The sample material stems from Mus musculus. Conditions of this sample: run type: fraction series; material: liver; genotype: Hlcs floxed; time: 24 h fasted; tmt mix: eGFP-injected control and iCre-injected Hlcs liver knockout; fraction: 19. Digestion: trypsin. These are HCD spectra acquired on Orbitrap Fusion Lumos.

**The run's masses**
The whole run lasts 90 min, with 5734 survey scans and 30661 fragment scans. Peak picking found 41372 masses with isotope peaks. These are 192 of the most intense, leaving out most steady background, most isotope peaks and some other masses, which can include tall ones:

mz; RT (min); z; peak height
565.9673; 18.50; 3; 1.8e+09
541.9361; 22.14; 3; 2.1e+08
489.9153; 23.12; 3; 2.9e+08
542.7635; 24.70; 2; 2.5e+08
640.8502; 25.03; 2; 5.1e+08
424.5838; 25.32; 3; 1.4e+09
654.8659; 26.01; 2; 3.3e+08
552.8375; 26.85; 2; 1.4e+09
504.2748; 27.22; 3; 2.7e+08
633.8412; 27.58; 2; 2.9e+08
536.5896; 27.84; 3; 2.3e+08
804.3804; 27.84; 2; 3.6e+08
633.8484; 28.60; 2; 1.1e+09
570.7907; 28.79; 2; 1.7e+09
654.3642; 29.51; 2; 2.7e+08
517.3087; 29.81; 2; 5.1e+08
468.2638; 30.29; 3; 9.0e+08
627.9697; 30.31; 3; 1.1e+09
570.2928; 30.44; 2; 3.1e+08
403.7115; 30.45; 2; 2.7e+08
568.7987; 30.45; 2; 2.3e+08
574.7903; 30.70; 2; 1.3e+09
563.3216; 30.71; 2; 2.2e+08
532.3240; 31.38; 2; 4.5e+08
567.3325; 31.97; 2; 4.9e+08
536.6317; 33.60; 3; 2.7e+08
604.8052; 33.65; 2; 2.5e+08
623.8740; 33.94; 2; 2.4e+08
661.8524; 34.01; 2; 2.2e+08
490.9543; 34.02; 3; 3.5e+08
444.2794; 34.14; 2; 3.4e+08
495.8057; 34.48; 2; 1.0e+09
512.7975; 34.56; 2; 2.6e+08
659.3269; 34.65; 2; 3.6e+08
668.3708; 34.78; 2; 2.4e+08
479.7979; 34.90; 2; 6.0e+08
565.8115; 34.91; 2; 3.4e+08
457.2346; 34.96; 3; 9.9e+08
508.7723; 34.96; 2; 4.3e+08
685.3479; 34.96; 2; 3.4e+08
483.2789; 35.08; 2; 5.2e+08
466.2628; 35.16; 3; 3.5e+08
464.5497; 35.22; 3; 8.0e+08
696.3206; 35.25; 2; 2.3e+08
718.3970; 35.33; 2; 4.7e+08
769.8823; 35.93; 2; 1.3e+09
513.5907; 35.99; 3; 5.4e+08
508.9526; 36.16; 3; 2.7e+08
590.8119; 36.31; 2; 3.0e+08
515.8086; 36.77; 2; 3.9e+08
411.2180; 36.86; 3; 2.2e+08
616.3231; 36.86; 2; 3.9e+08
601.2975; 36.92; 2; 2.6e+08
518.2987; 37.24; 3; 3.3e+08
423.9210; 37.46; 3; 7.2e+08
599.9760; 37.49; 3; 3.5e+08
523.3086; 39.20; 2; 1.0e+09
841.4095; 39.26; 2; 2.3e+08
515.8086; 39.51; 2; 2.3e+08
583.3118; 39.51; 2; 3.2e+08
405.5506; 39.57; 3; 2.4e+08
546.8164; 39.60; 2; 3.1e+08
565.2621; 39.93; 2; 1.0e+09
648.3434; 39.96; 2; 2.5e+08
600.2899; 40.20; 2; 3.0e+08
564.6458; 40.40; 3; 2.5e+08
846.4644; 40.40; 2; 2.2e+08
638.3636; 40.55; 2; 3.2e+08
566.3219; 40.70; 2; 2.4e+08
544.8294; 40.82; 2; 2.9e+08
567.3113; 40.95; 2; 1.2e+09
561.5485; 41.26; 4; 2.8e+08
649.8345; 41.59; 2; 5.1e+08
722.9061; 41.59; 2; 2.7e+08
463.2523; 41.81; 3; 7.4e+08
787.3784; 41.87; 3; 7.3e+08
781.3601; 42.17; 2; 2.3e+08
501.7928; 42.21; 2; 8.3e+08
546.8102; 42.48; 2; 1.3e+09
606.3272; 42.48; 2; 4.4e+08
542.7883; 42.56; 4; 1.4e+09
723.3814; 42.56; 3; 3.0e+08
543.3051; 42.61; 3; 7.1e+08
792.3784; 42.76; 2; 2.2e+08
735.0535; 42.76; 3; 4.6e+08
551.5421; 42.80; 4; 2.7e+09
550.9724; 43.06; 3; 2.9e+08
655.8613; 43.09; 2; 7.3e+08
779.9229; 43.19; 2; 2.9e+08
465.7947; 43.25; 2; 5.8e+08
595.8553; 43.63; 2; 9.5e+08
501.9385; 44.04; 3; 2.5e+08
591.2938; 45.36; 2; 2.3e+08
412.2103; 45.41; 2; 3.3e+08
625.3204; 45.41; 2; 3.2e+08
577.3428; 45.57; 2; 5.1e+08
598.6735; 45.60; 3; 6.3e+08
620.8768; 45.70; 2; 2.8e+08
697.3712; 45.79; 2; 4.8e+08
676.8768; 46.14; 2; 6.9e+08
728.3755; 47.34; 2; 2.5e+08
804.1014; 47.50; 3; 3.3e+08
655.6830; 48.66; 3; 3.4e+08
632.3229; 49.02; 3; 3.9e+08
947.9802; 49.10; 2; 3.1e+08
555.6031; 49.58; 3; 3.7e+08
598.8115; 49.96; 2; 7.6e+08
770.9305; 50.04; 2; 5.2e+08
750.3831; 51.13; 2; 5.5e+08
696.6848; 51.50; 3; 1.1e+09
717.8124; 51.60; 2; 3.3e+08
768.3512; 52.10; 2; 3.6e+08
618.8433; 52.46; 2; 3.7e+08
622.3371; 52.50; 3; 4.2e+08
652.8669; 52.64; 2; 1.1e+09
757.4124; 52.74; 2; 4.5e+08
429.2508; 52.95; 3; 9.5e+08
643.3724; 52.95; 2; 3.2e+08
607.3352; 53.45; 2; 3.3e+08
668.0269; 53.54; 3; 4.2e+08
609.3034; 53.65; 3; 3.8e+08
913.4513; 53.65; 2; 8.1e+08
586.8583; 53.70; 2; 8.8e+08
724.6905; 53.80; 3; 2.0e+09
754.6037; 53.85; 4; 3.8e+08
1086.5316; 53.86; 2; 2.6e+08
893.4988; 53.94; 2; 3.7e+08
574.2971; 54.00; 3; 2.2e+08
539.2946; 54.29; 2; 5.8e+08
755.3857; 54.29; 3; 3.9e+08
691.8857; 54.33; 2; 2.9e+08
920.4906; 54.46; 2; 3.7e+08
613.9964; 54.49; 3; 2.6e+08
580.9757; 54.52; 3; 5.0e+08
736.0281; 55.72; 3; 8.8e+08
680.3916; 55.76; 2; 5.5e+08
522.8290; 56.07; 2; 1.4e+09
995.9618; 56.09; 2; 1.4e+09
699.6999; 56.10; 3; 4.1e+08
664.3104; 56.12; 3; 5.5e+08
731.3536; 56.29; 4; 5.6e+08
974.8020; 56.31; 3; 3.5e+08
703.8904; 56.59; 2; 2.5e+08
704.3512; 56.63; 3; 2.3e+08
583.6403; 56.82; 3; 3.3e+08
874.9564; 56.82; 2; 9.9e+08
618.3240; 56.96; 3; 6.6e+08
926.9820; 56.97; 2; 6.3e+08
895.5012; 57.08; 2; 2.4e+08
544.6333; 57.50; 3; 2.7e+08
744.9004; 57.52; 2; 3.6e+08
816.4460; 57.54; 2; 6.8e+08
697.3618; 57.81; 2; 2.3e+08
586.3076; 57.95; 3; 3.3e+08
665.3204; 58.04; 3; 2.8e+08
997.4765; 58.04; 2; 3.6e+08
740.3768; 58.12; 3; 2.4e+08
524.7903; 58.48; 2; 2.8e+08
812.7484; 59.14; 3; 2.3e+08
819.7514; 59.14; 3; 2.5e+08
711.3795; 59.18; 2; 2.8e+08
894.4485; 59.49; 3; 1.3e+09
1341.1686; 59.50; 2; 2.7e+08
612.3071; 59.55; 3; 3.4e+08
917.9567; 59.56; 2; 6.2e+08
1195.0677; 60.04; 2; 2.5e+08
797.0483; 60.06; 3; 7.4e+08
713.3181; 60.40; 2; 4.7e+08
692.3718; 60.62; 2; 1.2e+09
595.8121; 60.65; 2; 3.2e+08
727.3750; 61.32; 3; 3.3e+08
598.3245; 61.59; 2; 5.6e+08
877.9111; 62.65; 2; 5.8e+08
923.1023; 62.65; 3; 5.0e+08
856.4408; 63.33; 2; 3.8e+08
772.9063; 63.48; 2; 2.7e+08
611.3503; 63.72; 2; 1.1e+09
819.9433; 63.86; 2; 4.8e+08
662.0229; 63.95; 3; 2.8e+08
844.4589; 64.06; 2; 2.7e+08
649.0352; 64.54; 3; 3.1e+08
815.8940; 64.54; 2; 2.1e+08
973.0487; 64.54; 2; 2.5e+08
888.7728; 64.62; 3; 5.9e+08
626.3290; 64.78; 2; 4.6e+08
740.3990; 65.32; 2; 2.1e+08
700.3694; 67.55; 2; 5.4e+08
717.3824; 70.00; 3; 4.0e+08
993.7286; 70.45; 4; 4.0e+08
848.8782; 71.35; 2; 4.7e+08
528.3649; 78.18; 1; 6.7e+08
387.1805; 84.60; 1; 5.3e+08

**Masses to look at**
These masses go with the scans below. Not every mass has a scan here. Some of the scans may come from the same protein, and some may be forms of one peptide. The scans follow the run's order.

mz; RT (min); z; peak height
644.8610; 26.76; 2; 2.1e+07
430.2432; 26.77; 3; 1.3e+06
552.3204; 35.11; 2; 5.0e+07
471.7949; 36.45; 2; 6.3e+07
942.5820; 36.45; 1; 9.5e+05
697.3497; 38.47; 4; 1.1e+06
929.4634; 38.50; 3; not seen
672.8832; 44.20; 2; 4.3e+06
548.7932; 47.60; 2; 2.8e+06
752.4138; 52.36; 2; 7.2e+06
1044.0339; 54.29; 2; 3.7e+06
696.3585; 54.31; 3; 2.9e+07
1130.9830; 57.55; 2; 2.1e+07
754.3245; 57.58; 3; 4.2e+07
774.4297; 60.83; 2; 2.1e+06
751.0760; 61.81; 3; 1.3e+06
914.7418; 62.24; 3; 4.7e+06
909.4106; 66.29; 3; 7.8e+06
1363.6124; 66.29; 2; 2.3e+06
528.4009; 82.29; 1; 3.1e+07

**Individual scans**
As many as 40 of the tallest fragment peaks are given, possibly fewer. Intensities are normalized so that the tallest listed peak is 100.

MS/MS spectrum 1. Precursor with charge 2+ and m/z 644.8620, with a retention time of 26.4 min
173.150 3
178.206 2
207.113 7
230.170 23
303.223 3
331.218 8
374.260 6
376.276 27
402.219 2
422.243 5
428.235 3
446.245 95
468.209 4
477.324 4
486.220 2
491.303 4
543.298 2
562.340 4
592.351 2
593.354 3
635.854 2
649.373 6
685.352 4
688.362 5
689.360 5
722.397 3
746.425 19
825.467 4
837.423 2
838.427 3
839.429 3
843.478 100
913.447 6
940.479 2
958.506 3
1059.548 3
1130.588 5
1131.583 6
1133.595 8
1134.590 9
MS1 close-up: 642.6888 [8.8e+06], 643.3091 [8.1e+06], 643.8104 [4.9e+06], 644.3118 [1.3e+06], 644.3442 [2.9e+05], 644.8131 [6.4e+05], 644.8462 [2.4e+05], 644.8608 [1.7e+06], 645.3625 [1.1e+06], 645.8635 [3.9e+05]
Sequence: [TMT6plex]-TDPPSADK[TMT6plex]
P(correct): 99%
Source protein: GrpE protein homolog 1, mitochondrial (Grpel1, Q99LP6)
Interpreted peaks: 376.276 (y1 +K[TMT6plex]); 491.303 (y2 +D); 562.340 (y3 +A); 649.373 (y4 +S); 746.425 (y5 +P); 843.478 (y6 +P); 422.243 (y6 2+); 958.506 (y7 +D); 331.218 (b1 +[TMT6plex]-T); 446.245 (b2 +D); 543.298 (b3 +P); 913.447 (b7); 825.467 (y6-H2O); 428.235 (b2-H2O); 303.223 (a1); 635.854 (prec-H2O 2+); 468.209 (PPSAD internal); 230.170 (cleaved tag)

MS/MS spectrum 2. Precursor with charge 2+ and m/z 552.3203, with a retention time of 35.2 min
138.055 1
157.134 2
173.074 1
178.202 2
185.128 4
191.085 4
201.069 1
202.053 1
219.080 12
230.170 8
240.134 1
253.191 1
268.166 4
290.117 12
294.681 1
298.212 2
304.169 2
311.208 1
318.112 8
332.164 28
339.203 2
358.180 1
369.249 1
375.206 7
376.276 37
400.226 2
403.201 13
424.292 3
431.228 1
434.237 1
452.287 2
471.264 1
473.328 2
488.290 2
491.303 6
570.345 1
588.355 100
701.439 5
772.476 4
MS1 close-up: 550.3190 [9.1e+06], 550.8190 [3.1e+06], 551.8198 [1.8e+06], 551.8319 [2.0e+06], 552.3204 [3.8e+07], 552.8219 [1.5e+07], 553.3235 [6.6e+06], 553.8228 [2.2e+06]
Sequence: LAM[Oxidation]AIPDK[TMT6plex]
P(correct): 99%
Source protein: 1,4-alpha-glucan-branching enzyme (Gbe1, Q9D6Y9)
Interpreted peaks: 376.276 (y1 +K[TMT6plex]); 491.303 (y2 +D); 588.355 (y3 +P); 701.439 (y4 +I); 772.476 (y5 +A); 185.128 (b2 +LA); 332.164 (b3 +M[Oxidation]); 403.201 (b4 +A); 570.345 (y3-H2O); 268.166 (b3-CH4SO); 339.203 (b4-CH4SO); 452.287 (b5-CH4SO); 157.134 (a2); 304.169 (a3); 375.206 (a4); 191.085 (AM[Oxidation]-CO internal); 219.080 (AM[Oxidation] internal); 290.117 (AM[Oxidation]A internal); 230.170 (cleaved tag)

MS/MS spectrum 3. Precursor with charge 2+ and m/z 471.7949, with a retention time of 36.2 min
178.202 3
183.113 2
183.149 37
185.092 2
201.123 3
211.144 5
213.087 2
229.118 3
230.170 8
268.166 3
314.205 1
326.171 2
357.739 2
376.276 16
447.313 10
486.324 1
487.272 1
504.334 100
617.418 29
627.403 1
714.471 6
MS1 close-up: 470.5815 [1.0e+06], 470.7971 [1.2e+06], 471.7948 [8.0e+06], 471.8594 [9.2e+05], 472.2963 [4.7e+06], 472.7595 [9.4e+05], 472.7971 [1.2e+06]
Sequence: LDPIGAK[TMT6plex]
P(correct): 99%
Source protein: GrpE protein homolog 1, mitochondrial (Grpel1, Q99LP6)
Interpreted peaks: 376.276 (y1 +K[TMT6plex]); 447.313 (y2 +A); 504.334 (y3 +G); 617.418 (y4 +I); 714.471 (y5 +P); 357.739 (y5 2+); 229.118 (b2 +LD); 326.171 (b3 +P); 486.324 (y3-H2O); 201.123 (a2); 183.149 (PI-CO internal); 185.092 (DP-CO internal); 211.144 (PI internal); 213.087 (DP internal); 268.166 (PIG internal); 230.170 (cleaved tag)

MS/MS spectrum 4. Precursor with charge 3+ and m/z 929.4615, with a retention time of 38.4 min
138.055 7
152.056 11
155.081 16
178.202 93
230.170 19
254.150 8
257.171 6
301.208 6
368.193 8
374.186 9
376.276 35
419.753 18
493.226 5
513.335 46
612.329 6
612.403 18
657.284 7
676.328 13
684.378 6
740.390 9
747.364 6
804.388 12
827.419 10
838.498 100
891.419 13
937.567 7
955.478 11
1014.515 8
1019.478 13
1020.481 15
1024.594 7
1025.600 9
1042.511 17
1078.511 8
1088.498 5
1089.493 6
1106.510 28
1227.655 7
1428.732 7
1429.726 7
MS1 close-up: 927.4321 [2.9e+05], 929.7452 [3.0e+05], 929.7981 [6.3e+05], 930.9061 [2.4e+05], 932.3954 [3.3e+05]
Sequence: [TMT6plex]-AM[Oxidation]GGNAGSQSPGVNSSDSVPEVHK[TMT6plex]
P(correct): 99%
Source protein: Golgin subfamily A member 5 (Golga5, Q9QYE6)
Interpreted peaks: 376.276 (y1 +K[TMT6plex]); 513.335 (y2 +H); 257.171 (y2 2+); 612.403 (y3 +V); 838.498 (y5 +PE); 419.753 (y5 2+); 937.567 (y6 +V); 1024.594 (y7 +S); 301.208 (b1 +[TMT6plex]-A); 676.328 (b5); 747.364 (b6 +A); 804.388 (b7 +G); 891.419 (b8 +S); 1019.478 (b9 +Q); 1106.510 (b10 +S); 612.329 (b5-CH4SO); 740.390 (b7-CH4SO); 827.419 (b8-CH4SO); 955.478 (b9-CH4SO); 1042.511 (b10-CH4SO); 1088.498 (b10-H2O); 1089.493 (b10-NH3); 1078.511 (a10); 155.081 (PG internal); 254.150 (PGV internal); 368.193 (PGVN internal); 230.170 (cleaved tag); 1020.481 (b9 iso1)

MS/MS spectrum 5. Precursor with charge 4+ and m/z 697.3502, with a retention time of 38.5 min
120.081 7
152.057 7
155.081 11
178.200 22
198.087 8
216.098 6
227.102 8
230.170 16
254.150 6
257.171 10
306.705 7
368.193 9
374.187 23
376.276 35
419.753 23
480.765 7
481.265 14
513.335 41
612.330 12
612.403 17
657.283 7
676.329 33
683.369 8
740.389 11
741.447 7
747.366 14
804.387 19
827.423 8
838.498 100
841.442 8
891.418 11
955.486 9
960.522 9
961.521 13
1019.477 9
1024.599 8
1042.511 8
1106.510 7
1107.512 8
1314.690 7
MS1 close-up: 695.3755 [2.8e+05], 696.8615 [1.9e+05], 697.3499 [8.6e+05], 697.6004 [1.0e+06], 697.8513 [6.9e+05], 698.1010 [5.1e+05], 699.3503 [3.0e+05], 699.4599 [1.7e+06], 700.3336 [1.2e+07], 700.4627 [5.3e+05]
Same neutral mass as scan 4, at another charge and at about the same time. The peaks in common include scan 4's b10, y1, y2, y2 2+, y3, y5, y5 2+ and y7.
Sequence: [TMT6plex]-AM[Oxidation]GGNAGSQSPGVNSSDSVPEVHK[TMT6plex]
P(correct): 99%
Source protein: Golgin subfamily A member 5 (Golga5, Q9QYE6)
Interpreted peaks: 376.276 (y1 +K[TMT6plex]); 513.335 (y2 +H); 257.171 (y2 2+); 612.403 (y3 +V); 306.705 (y3 2+); 741.447 (y4 +E); 838.498 (y5 +P); 419.753 (y5 2+); 1024.599 (y7 +SV); 676.329 (b5); 747.366 (b6 +A); 804.387 (b7 +G); 891.418 (b8 +S); 1019.477 (b9 +Q); 1106.510 (b10 +S); 612.330 (b5-CH4SO); 683.369 (b6-CH4SO); 740.389 (b7-CH4SO); 827.423 (b8-CH4SO); 955.486 (b9-CH4SO); 1042.511 (b10-CH4SO); 155.081 (PG internal); 198.087 (SQ-H2O internal); 216.098 (SQ internal); 227.102 (PE internal); 254.150 (PGV internal); 368.193 (PGVN internal); 230.170 (cleaved tag); 1107.512 (b10 iso1)

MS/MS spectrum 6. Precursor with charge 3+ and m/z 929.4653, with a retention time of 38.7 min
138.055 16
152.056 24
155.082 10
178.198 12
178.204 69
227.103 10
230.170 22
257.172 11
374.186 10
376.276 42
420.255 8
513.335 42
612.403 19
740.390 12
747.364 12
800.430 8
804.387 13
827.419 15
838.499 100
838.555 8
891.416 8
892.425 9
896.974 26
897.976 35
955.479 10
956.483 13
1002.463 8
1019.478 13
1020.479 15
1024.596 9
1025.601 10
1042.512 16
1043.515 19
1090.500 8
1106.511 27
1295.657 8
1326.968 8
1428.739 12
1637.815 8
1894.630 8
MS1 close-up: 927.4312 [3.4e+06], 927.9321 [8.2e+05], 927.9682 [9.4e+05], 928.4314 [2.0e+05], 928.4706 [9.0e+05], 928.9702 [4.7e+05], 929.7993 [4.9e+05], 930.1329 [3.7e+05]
Same neutral mass as scan 5, in a different charge state and at about the same time. Recurring here: scan 5's b9, b10, y1, y2, y2 2+, y3, y5 and y7.
Sequence: [TMT6plex]-AM[Oxidation]GGNAGSQSPGVNSSDSVPEVHK[TMT6plex]
P(correct): 90%
Source protein: Golgin subfamily A member 5 (Golga5, Q9QYE6)
Interpreted peaks: 376.276 (y1 +K[TMT6plex]); 513.335 (y2 +H); 257.172 (y2 2+); 612.403 (y3 +V); 838.499 (y5 +PE); 1024.596 (y7 +SV); 747.364 (b6); 804.387 (b7 +G); 891.416 (b8 +S); 1019.478 (b9 +Q); 1106.511 (b10 +S); 740.390 (b7-CH4SO); 827.419 (b8-CH4SO); 955.479 (b9-CH4SO); 1042.512 (b10-CH4SO); 1295.657 (b13-CH4SO); 155.082 (PG internal); 227.103 (PE internal); 230.170 (cleaved tag); 892.425 (b8 iso1); 1020.479 (b9 iso1); 1025.601 (y7 iso1); 1043.515 (b10-CH4SO iso1)

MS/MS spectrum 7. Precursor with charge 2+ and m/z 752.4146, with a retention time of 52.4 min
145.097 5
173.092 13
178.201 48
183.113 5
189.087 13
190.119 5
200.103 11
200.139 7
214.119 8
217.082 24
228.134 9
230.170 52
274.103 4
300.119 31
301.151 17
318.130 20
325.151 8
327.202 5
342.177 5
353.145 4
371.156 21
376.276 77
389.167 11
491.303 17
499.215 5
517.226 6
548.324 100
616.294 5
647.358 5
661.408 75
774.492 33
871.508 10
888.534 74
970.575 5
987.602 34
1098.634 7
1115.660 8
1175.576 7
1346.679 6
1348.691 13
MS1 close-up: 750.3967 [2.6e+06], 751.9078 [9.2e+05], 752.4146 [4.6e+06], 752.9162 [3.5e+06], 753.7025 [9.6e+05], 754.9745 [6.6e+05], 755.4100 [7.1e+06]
Sequence: SETAQVNLLGDK[TMT6plex]
P(correct): 99%
Source protein: Peptide-N(4)-(N-acetyl-beta-glucosaminyl)asparagine amidase (Ngly1, Q9JI78)
Interpreted peaks: 376.276 (y1 +K[TMT6plex]); 491.303 (y2 +D); 548.324 (y3 +G); 661.408 (y4 +L); 774.492 (y5 +L); 888.534 (y6 +N); 987.602 (y7 +V); 1115.660 (y8 +Q); 217.082 (b2 +SE); 318.130 (b3 +T); 389.167 (b4 +A); 517.226 (b5 +Q); 616.294 (b6 +V); 871.508 (y6-NH3); 970.575 (y7-NH3); 1098.634 (y8-NH3); 300.119 (b3-H2O); 371.156 (b4-H2O); 499.215 (b5-H2O); 189.087 (a2); 145.097 (TA-CO internal); 173.092 (TA internal); 200.103 (AQ internal); 200.139 (QV-CO internal); 214.119 (VN internal); 228.134 (QV internal); 301.151 (TAQ internal); 327.202 (VNL internal); 342.177 (QVN internal); 230.170 (cleaved tag)

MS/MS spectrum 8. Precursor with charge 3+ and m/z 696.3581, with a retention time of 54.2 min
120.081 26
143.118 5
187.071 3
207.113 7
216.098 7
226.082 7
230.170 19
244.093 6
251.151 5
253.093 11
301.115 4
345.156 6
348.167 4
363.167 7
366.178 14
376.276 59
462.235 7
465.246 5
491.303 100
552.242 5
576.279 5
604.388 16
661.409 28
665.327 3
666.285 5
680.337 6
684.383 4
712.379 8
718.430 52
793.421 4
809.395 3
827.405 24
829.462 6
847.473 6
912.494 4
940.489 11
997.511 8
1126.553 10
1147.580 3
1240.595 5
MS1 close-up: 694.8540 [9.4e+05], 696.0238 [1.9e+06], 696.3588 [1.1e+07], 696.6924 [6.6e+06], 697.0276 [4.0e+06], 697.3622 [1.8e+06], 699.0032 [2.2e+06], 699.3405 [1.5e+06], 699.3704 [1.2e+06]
Sequence: FSQVLHDIGENEGGIDK[TMT6plex]
P(correct): 99%
Source protein: 1,4-alpha-glucan-branching enzyme (Gbe1, Q9D6Y9)
Interpreted peaks: 376.276 (y1 +K[TMT6plex]); 491.303 (y2 +D); 604.388 (y3 +I); 661.409 (y4 +G); 718.430 (y5 +G); 847.473 (y6 +E); 1147.580 (y9 +GEN); 363.167 (b3 +FSQ); 462.235 (b4 +V); 712.379 (b6 +LH); 827.405 (b7 +D); 940.489 (b8 +I); 997.511 (b9 +G); 1126.553 (b10 +E); 1240.595 (b11 +N); 829.462 (y6-H2O); 345.156 (b3-H2O); 809.395 (b7-H2O); 207.113 (a2); 684.383 (a6); 912.494 (a8); 187.071 (GE internal); 216.098 (SQ internal); 226.082 (EN-H2O internal); 244.093 (EN internal); 251.151 (LH internal); 253.093 (HD internal); 301.115 (GEN internal); 366.178 (LHD internal); 465.246 (VLHD internal); 120.081 (Imm-F); 230.170 (cleaved tag)

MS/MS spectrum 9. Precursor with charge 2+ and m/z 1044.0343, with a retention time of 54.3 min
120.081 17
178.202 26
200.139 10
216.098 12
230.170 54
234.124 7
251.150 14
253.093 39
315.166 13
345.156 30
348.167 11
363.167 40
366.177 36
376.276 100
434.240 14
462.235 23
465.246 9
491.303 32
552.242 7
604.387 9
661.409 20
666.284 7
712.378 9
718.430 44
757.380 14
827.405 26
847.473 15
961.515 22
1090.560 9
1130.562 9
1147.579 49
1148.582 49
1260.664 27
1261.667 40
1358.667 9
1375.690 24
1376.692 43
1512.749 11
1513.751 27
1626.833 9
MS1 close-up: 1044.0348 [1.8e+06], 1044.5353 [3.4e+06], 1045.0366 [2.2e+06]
Same neutral mass as scan 8, in a different charge state and at about the same time. Shared peaks include scan 8's b7, y1, y2, y3, y4, y5, y6 and y9.
Sequence: FSQVLHDIGENEGGIDK[TMT6plex]
P(correct): 99%
Source protein: 1,4-alpha-glucan-branching enzyme (Gbe1, Q9D6Y9)
Interpreted peaks: 376.276 (y1 +K[TMT6plex]); 491.303 (y2 +D); 604.387 (y3 +I); 661.409 (y4 +G); 718.430 (y5 +G); 847.473 (y6 +E); 961.515 (y7 +N); 1090.560 (y8 +E); 1147.579 (y9 +G); 1260.664 (y10 +I); 1375.690 (y11 +D); 1512.749 (y12 +H); 363.167 (b3 +FSQ); 462.235 (b4 +V); 712.378 (b6 +LH); 827.405 (b7 +D); 1130.562 (y9-NH3); 1358.667 (y11-NH3); 345.156 (b3-H2O); 434.240 (a4); 216.098 (SQ internal); 251.150 (LH internal); 253.093 (HD internal); 315.166 (SQV internal); 366.177 (LHD internal); 465.246 (VLHD internal); 120.081 (Imm-F); 230.170 (cleaved tag); 1148.582 (y9 iso1); 1261.667 (y10 iso1)

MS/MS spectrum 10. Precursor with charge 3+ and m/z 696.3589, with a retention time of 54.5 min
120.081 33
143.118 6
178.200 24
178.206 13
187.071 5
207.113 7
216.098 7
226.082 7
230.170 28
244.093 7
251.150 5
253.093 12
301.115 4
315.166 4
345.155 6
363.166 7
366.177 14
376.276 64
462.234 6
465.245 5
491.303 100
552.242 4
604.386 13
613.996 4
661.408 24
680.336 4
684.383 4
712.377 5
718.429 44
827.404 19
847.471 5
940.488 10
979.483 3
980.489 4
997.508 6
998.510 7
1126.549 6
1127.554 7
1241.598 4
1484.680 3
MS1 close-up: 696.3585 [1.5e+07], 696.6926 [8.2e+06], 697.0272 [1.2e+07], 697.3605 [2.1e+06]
The same neutral mass as scan 9, in a different charge state and at about the same time. Shared peaks include that scan's b6, b7, y1, y2, y3, y4, y5 and y6.
Sequence: FSQVLHDIGENEGGIDK[TMT6plex]
P(correct): 99%
Source protein: 1,4-alpha-glucan-branching enzyme (Gbe1, Q9D6Y9)
Interpreted peaks: 376.276 (y1 +K[TMT6plex]); 491.303 (y2 +D); 604.386 (y3 +I); 661.408 (y4 +G); 718.429 (y5 +G); 847.471 (y6 +E); 363.166 (b3 +FSQ); 462.234 (b4 +V); 712.377 (b6 +LH); 827.404 (b7 +D); 940.488 (b8 +I); 997.508 (b9 +G); 1126.549 (b10 +E); 345.155 (b3-H2O); 980.489 (b9-NH3); 207.113 (a2); 684.383 (a6); 187.071 (GE internal); 216.098 (SQ internal); 226.082 (EN-H2O internal); 244.093 (EN internal); 251.150 (LH internal); 253.093 (HD internal); 301.115 (GEN internal); 315.166 (SQV internal); 366.177 (LHD internal); 465.245 (VLHD internal); 120.081 (Imm-F); 230.170 (cleaved tag); 998.510 (b9 iso1); 1127.554 (b10 iso1)

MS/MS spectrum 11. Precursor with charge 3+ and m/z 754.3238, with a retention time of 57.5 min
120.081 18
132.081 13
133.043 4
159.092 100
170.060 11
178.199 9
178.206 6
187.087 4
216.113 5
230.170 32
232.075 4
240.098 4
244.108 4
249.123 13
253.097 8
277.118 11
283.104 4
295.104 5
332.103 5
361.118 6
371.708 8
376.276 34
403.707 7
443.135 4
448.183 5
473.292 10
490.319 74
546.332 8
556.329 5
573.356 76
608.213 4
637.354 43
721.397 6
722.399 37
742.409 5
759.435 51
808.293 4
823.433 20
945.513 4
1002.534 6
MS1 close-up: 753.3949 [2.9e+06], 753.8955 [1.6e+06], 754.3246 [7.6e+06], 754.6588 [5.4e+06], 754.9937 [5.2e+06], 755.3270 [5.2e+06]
Sequence: FEGNC[Carbamidomethyl]AEQDGSGWWM[Oxidation]NK[TMT6plex]
P(correct): 99%
Source protein: Fibrinogen gamma chain (Fgg, Q8VCM7)
Interpreted peaks: 376.276 (y1 +K[TMT6plex]); 490.319 (y2 +N); 637.354 (y3 +M[Oxidation]); 823.433 (y4 +W); 277.118 (b2 +FE); 448.183 (b4 +GN); 608.213 (b5 +C[Carbamidomethyl]); 808.293 (b7 +AE); 473.292 (y2-NH3); 573.356 (y3-CH4SO); 759.435 (y4-CH4SO); 403.707 (y4-NH3 2+); 945.513 (y5-CH4SO); 1002.534 (y6-CH4SO); 249.123 (a2); 216.113 (GW-CO internal); 232.075 (C[Carbamidomethyl]A internal); 244.108 (GW internal); 332.103 (GNC[Carbamidomethyl] internal); 361.118 (C[Carbamidomethyl]AE internal); 120.081 (Imm-F); 133.043 (Imm-C(cam)); 159.092 (Imm-W); 230.170 (cleaved tag)

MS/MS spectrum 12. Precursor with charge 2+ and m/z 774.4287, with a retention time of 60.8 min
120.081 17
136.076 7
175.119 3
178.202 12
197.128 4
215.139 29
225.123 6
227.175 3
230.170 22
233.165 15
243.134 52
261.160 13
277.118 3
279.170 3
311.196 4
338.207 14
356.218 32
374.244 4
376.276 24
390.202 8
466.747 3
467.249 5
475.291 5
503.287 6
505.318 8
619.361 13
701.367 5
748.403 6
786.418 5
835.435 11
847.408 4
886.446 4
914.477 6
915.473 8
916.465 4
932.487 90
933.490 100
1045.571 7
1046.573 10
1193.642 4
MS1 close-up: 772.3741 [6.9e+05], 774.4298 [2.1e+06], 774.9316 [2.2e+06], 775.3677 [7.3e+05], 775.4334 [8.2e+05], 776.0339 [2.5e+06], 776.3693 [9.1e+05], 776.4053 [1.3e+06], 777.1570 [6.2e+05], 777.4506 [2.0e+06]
Sequence: EILFIPSENEK[TMT6plex]
P(correct): 99%
Source protein: Peptide-N(4)-(N-acetyl-beta-glucosaminyl)asparagine amidase (Ngly1, Q9JI78)
Interpreted peaks: 376.276 (y1 +K[TMT6plex]); 505.318 (y2 +E); 619.361 (y3 +N); 748.403 (y4 +E); 835.435 (y5 +S); 932.487 (y6 +P); 466.747 (y6 2+); 1045.571 (y7 +I); 243.134 (b2 +EI); 356.218 (b3 +L); 503.287 (b4 +F); 914.477 (y6-H2O); 225.123 (b2-H2O); 338.207 (b3-H2O); 215.139 (a2); 475.291 (a4); 227.175 (IL internal); 233.165 (LF-CO internal); 261.160 (LF internal); 374.244 (ILF internal); 120.081 (Imm-F); 230.170 (cleaved tag); 933.490 (y6 iso1)

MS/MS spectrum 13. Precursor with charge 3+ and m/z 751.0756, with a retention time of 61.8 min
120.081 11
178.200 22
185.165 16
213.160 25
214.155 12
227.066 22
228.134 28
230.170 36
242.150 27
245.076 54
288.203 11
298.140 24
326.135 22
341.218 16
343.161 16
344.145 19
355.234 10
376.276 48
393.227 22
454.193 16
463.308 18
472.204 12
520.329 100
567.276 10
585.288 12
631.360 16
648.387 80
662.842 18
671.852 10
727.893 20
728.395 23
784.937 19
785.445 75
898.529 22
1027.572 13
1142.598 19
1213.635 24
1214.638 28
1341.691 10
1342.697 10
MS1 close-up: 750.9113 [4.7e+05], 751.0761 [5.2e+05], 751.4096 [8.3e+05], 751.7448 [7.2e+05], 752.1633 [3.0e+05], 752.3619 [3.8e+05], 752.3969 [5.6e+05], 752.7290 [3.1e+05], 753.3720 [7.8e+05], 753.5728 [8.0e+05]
Sequence: EDVQLVLLQADELHQGSK[TMT6plex]
P(correct): 99%
Source protein: Regulator of microtubule dynamics protein 3 (Rmdn3, Q3UJU9)
Interpreted peaks: 376.276 (y1 +K[TMT6plex]); 463.308 (y2 +S); 520.329 (y3 +G); 648.387 (y4 +Q); 785.445 (y5 +H); 393.227 (y5 2+); 898.529 (y6 +L); 1027.572 (y7 +E); 1142.598 (y8 +D); 1213.635 (y9 +A); 1341.691 (y10 +Q); 727.893 (y11 2+ +L); 245.076 (b2 +ED); 344.145 (b3 +V); 472.204 (b4 +Q); 585.288 (b5 +L); 631.360 (y4-NH3); 662.842 (y10-NH3 2+); 227.066 (b2-H2O); 326.135 (b3-H2O); 454.193 (b4-H2O); 567.276 (b5-H2O); 185.165 (LV-CO internal); 213.160 (LV internal); 214.155 (QL-CO internal); 228.134 (VQ internal); 242.150 (QL internal); 341.218 (VQL internal); 343.161 (DVQ internal); 355.234 (LLQ internal); 230.170 (cleaved tag); 728.395 (y11 2+ iso1); 1214.638 (y9 iso1); 1342.697 (y10 iso1)

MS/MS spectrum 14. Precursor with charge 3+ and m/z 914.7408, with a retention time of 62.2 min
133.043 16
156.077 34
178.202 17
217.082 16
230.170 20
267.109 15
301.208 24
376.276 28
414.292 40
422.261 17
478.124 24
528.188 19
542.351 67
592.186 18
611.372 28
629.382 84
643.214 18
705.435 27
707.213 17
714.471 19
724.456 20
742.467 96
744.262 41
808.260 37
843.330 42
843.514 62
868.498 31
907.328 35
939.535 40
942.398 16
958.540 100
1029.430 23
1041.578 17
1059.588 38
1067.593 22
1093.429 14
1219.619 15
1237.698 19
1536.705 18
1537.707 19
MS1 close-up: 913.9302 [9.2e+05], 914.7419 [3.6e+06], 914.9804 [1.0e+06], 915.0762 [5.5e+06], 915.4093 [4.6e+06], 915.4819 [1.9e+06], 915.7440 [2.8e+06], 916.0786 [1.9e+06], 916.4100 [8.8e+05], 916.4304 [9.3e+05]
Sequence: [TMT6plex]-AIQSLTDTC[Carbamidomethyl]SDDLSVVTDC[Carbamidomethyl]M[Oxidation]EH
P(correct): 99%
Source protein: Retinol dehydrogenase 7 (Rdh7, O88451)
Interpreted peaks: 156.077 (y1 +H); 592.186 (y4 +C[Carbamidomethyl]M[Oxidation]E); 707.213 (y5 +D); 808.260 (y6 +T); 907.328 (y7 +V); 1093.429 (y9 +SV); 301.208 (b1 +[TMT6plex]-A); 414.292 (b2 +I); 542.351 (b3 +Q); 629.382 (b4 +S); 742.467 (b5 +L); 843.514 (b6 +T); 958.540 (b7 +D); 1059.588 (b8 +T); 1219.619 (b9 +C[Carbamidomethyl]); 1536.705 (b12 +SDD); 267.109 (y2-H2O); 528.188 (y4-CH4SO); 643.214 (y5-CH4SO); 744.262 (y6-CH4SO); 843.330 (y7-CH4SO); 942.398 (y8-CH4SO); 1029.430 (y9-CH4SO); 611.372 (b4-H2O); 724.456 (b5-H2O); 1041.578 (b8-H2O); 714.471 (a5); 217.082 (TD internal); 478.124 (C[Carbamidomethyl]SDD internal); 133.043 (Imm-C(cam)); 230.170 (cleaved tag); 1537.707 (b12 iso1)

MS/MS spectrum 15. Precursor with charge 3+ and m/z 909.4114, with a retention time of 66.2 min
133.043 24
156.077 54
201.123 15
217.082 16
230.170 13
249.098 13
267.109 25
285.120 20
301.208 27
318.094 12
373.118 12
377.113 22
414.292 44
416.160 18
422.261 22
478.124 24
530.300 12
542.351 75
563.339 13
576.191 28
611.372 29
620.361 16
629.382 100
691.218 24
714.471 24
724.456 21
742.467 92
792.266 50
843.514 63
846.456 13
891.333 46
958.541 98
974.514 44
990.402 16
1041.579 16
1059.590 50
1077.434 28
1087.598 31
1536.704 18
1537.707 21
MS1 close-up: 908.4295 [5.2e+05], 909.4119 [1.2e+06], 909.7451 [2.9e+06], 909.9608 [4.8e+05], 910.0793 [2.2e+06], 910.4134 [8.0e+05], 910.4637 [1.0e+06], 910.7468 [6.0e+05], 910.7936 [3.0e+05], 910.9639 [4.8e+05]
Compared with scan 14, the neutral mass is about 15.99 Da lighter. Recurring here: that scan's b3, b4, b5, b6, b7, b8, b12 and y1. Moved by the same mass: that scan's y4 to 576.191, y5 to 691.218, y6 to 792.266, y7 to 891.333, y9 to 1077.434.
Sequence: [TMT6plex]-AIQSLTDTC[Carbamidomethyl]SDDLSVVTDC[Carbamidomethyl]MEH
P(correct): 99%
Source protein: Retinol dehydrogenase 7 (Rdh7, O88451)
Interpreted peaks: 156.077 (y1 +H); 285.120 (y2 +E); 416.160 (y3 +M); 576.191 (y4 +C[Carbamidomethyl]); 691.218 (y5 +D); 792.266 (y6 +T); 891.333 (y7 +V); 990.402 (y8 +V); 1077.434 (y9 +S); 301.208 (b1 +[TMT6plex]-A); 414.292 (b2 +I); 542.351 (b3 +Q); 629.382 (b4 +S); 742.467 (b5 +L); 843.514 (b6 +T); 958.541 (b7 +D); 1059.590 (b8 +T); 1536.704 (b12); 267.109 (y2-H2O); 611.372 (b4-H2O); 724.456 (b5-H2O); 1041.579 (b8-H2O); 714.471 (a5); 201.123 (SL internal); 217.082 (TD internal); 318.094 (SDD internal); 377.113 (DTC[Carbamidomethyl] internal); 478.124 (C[Carbamidomethyl]SDD internal); 133.043 (Imm-C(cam)); 230.170 (cleaved tag); 1537.707 (b12 iso1)

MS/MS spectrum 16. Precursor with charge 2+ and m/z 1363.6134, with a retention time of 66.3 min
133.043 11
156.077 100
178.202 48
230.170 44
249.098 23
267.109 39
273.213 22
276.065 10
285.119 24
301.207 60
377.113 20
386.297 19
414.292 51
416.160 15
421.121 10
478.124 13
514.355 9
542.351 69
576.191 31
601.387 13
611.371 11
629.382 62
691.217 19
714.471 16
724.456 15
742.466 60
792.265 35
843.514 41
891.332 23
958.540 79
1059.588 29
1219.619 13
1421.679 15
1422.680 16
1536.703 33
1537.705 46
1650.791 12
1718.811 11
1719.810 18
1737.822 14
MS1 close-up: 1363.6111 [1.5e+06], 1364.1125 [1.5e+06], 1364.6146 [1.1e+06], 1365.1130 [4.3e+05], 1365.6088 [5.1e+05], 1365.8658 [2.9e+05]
The same neutral mass as scan 15, at another charge and at about the same time. The peaks in common include that scan's b12, y1, y2, y3, y4, y5, y6 and y7.
Sequence: [TMT6plex]-AIQSLTDTC[Carbamidomethyl]SDDLSVVTDC[Carbamidomethyl]MEH
P(correct): 99%
Source protein: Retinol dehydrogenase 7 (Rdh7, O88451)
Interpreted peaks: 156.077 (y1 +H); 285.119 (y2 +E); 416.160 (y3 +M); 576.191 (y4 +C[Carbamidomethyl]); 691.217 (y5 +D); 792.265 (y6 +T); 891.332 (y7 +V); 301.207 (b1 +[TMT6plex]-A); 414.292 (b2 +I); 542.351 (b3 +Q); 629.382 (b4 +S); 742.466 (b5 +L); 843.514 (b6 +T); 958.540 (b7 +D); 1059.588 (b8 +T); 1219.619 (b9 +C[Carbamidomethyl]); 1421.679 (b11 +SD); 1536.703 (b12 +D); 267.109 (y2-H2O); 611.371 (b4-H2O); 724.456 (b5-H2O); 1718.811 (b14-H2O); 273.213 (a1); 386.297 (a2); 514.355 (a3); 601.387 (a4); 714.471 (a5); 276.065 (DC[Carbamidomethyl] internal); 377.113 (DTC[Carbamidomethyl] internal); 421.121 (C[Carbamidomethyl]ME internal); 478.124 (C[Carbamidomethyl]SDD internal); 133.043 (Imm-C(cam)); 230.170 (cleaved tag); 1422.680 (b11 iso1); 1537.705 (b12 iso1); 1719.810 (b14-H2O iso1)

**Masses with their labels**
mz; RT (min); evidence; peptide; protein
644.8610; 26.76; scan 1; [TMT6plex]-TDPPSADK[TMT6plex]; Grpel1
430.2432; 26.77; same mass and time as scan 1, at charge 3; [TMT6plex]-TDPPSADK[TMT6plex]; Grpel1
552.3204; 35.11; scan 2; LAM[Oxidation]AIPDK[TMT6plex]; Gbe1
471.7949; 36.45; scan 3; LDPIGAK[TMT6plex]; Grpel1
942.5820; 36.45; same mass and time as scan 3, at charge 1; LDPIGAK[TMT6plex]; Grpel1
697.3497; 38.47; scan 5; [TMT6plex]-AM[Oxidation]GGNAGSQSPGVNSSDSVPEVHK[TMT6plex]; Golga5
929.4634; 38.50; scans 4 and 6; [TMT6plex]-AM[Oxidation]GGNAGSQSPGVNSSDSVPEVHK[TMT6plex]; Golga5
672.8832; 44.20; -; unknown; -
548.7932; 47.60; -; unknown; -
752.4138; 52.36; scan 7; SETAQVNLLGDK[TMT6plex]; Ngly1
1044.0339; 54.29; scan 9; FSQVLHDIGENEGGIDK[TMT6plex]; Gbe1
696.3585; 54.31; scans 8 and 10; FSQVLHDIGENEGGIDK[TMT6plex]; Gbe1
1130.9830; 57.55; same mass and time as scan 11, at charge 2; FEGNC[Carbamidomethyl]AEQDGSGWWM[Oxidation]NK[TMT6plex]; Fgg
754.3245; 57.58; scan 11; FEGNC[Carbamidomethyl]AEQDGSGWWM[Oxidation]NK[TMT6plex]; Fgg
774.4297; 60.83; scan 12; EILFIPSENEK[TMT6plex]; Ngly1
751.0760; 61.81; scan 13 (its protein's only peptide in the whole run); EDVQLVLLQADELHQGSK[TMT6plex]; Rmdn3 (rests on one peptide)
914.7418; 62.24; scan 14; [TMT6plex]-AIQSLTDTC[Carbamidomethyl]SDDLSVVTDC[Carbamidomethyl]M[Oxidation]EH; Rdh7
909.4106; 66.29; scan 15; [TMT6plex]-AIQSLTDTC[Carbamidomethyl]SDDLSVVTDC[Carbamidomethyl]MEH; Rdh7
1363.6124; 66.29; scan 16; [TMT6plex]-AIQSLTDTC[Carbamidomethyl]SDDLSVVTDC[Carbamidomethyl]MEH; Rdh7
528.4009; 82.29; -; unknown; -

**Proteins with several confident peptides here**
- Scans 1 and 3: 2 peptides of GrpE protein homolog 1, mitochondrial (Grpel1, Q99LP6). These scans cover residues 51-58 and 163-169 of its 217 residues.
- Scans 2, 8, 9 and 10: 2 peptides of 1,4-alpha-glucan-branching enzyme (Gbe1, Q9D6Y9). These scans cover residues 52-68 and 435-442 of its 702 residues.
- Scans 7 and 12: 2 peptides of Peptide-N(4)-(N-acetyl-beta-glucosaminyl)asparagine amidase (Ngly1, Q9JI78). These scans cover residues 475-485 and 584-595 of its 651 residues.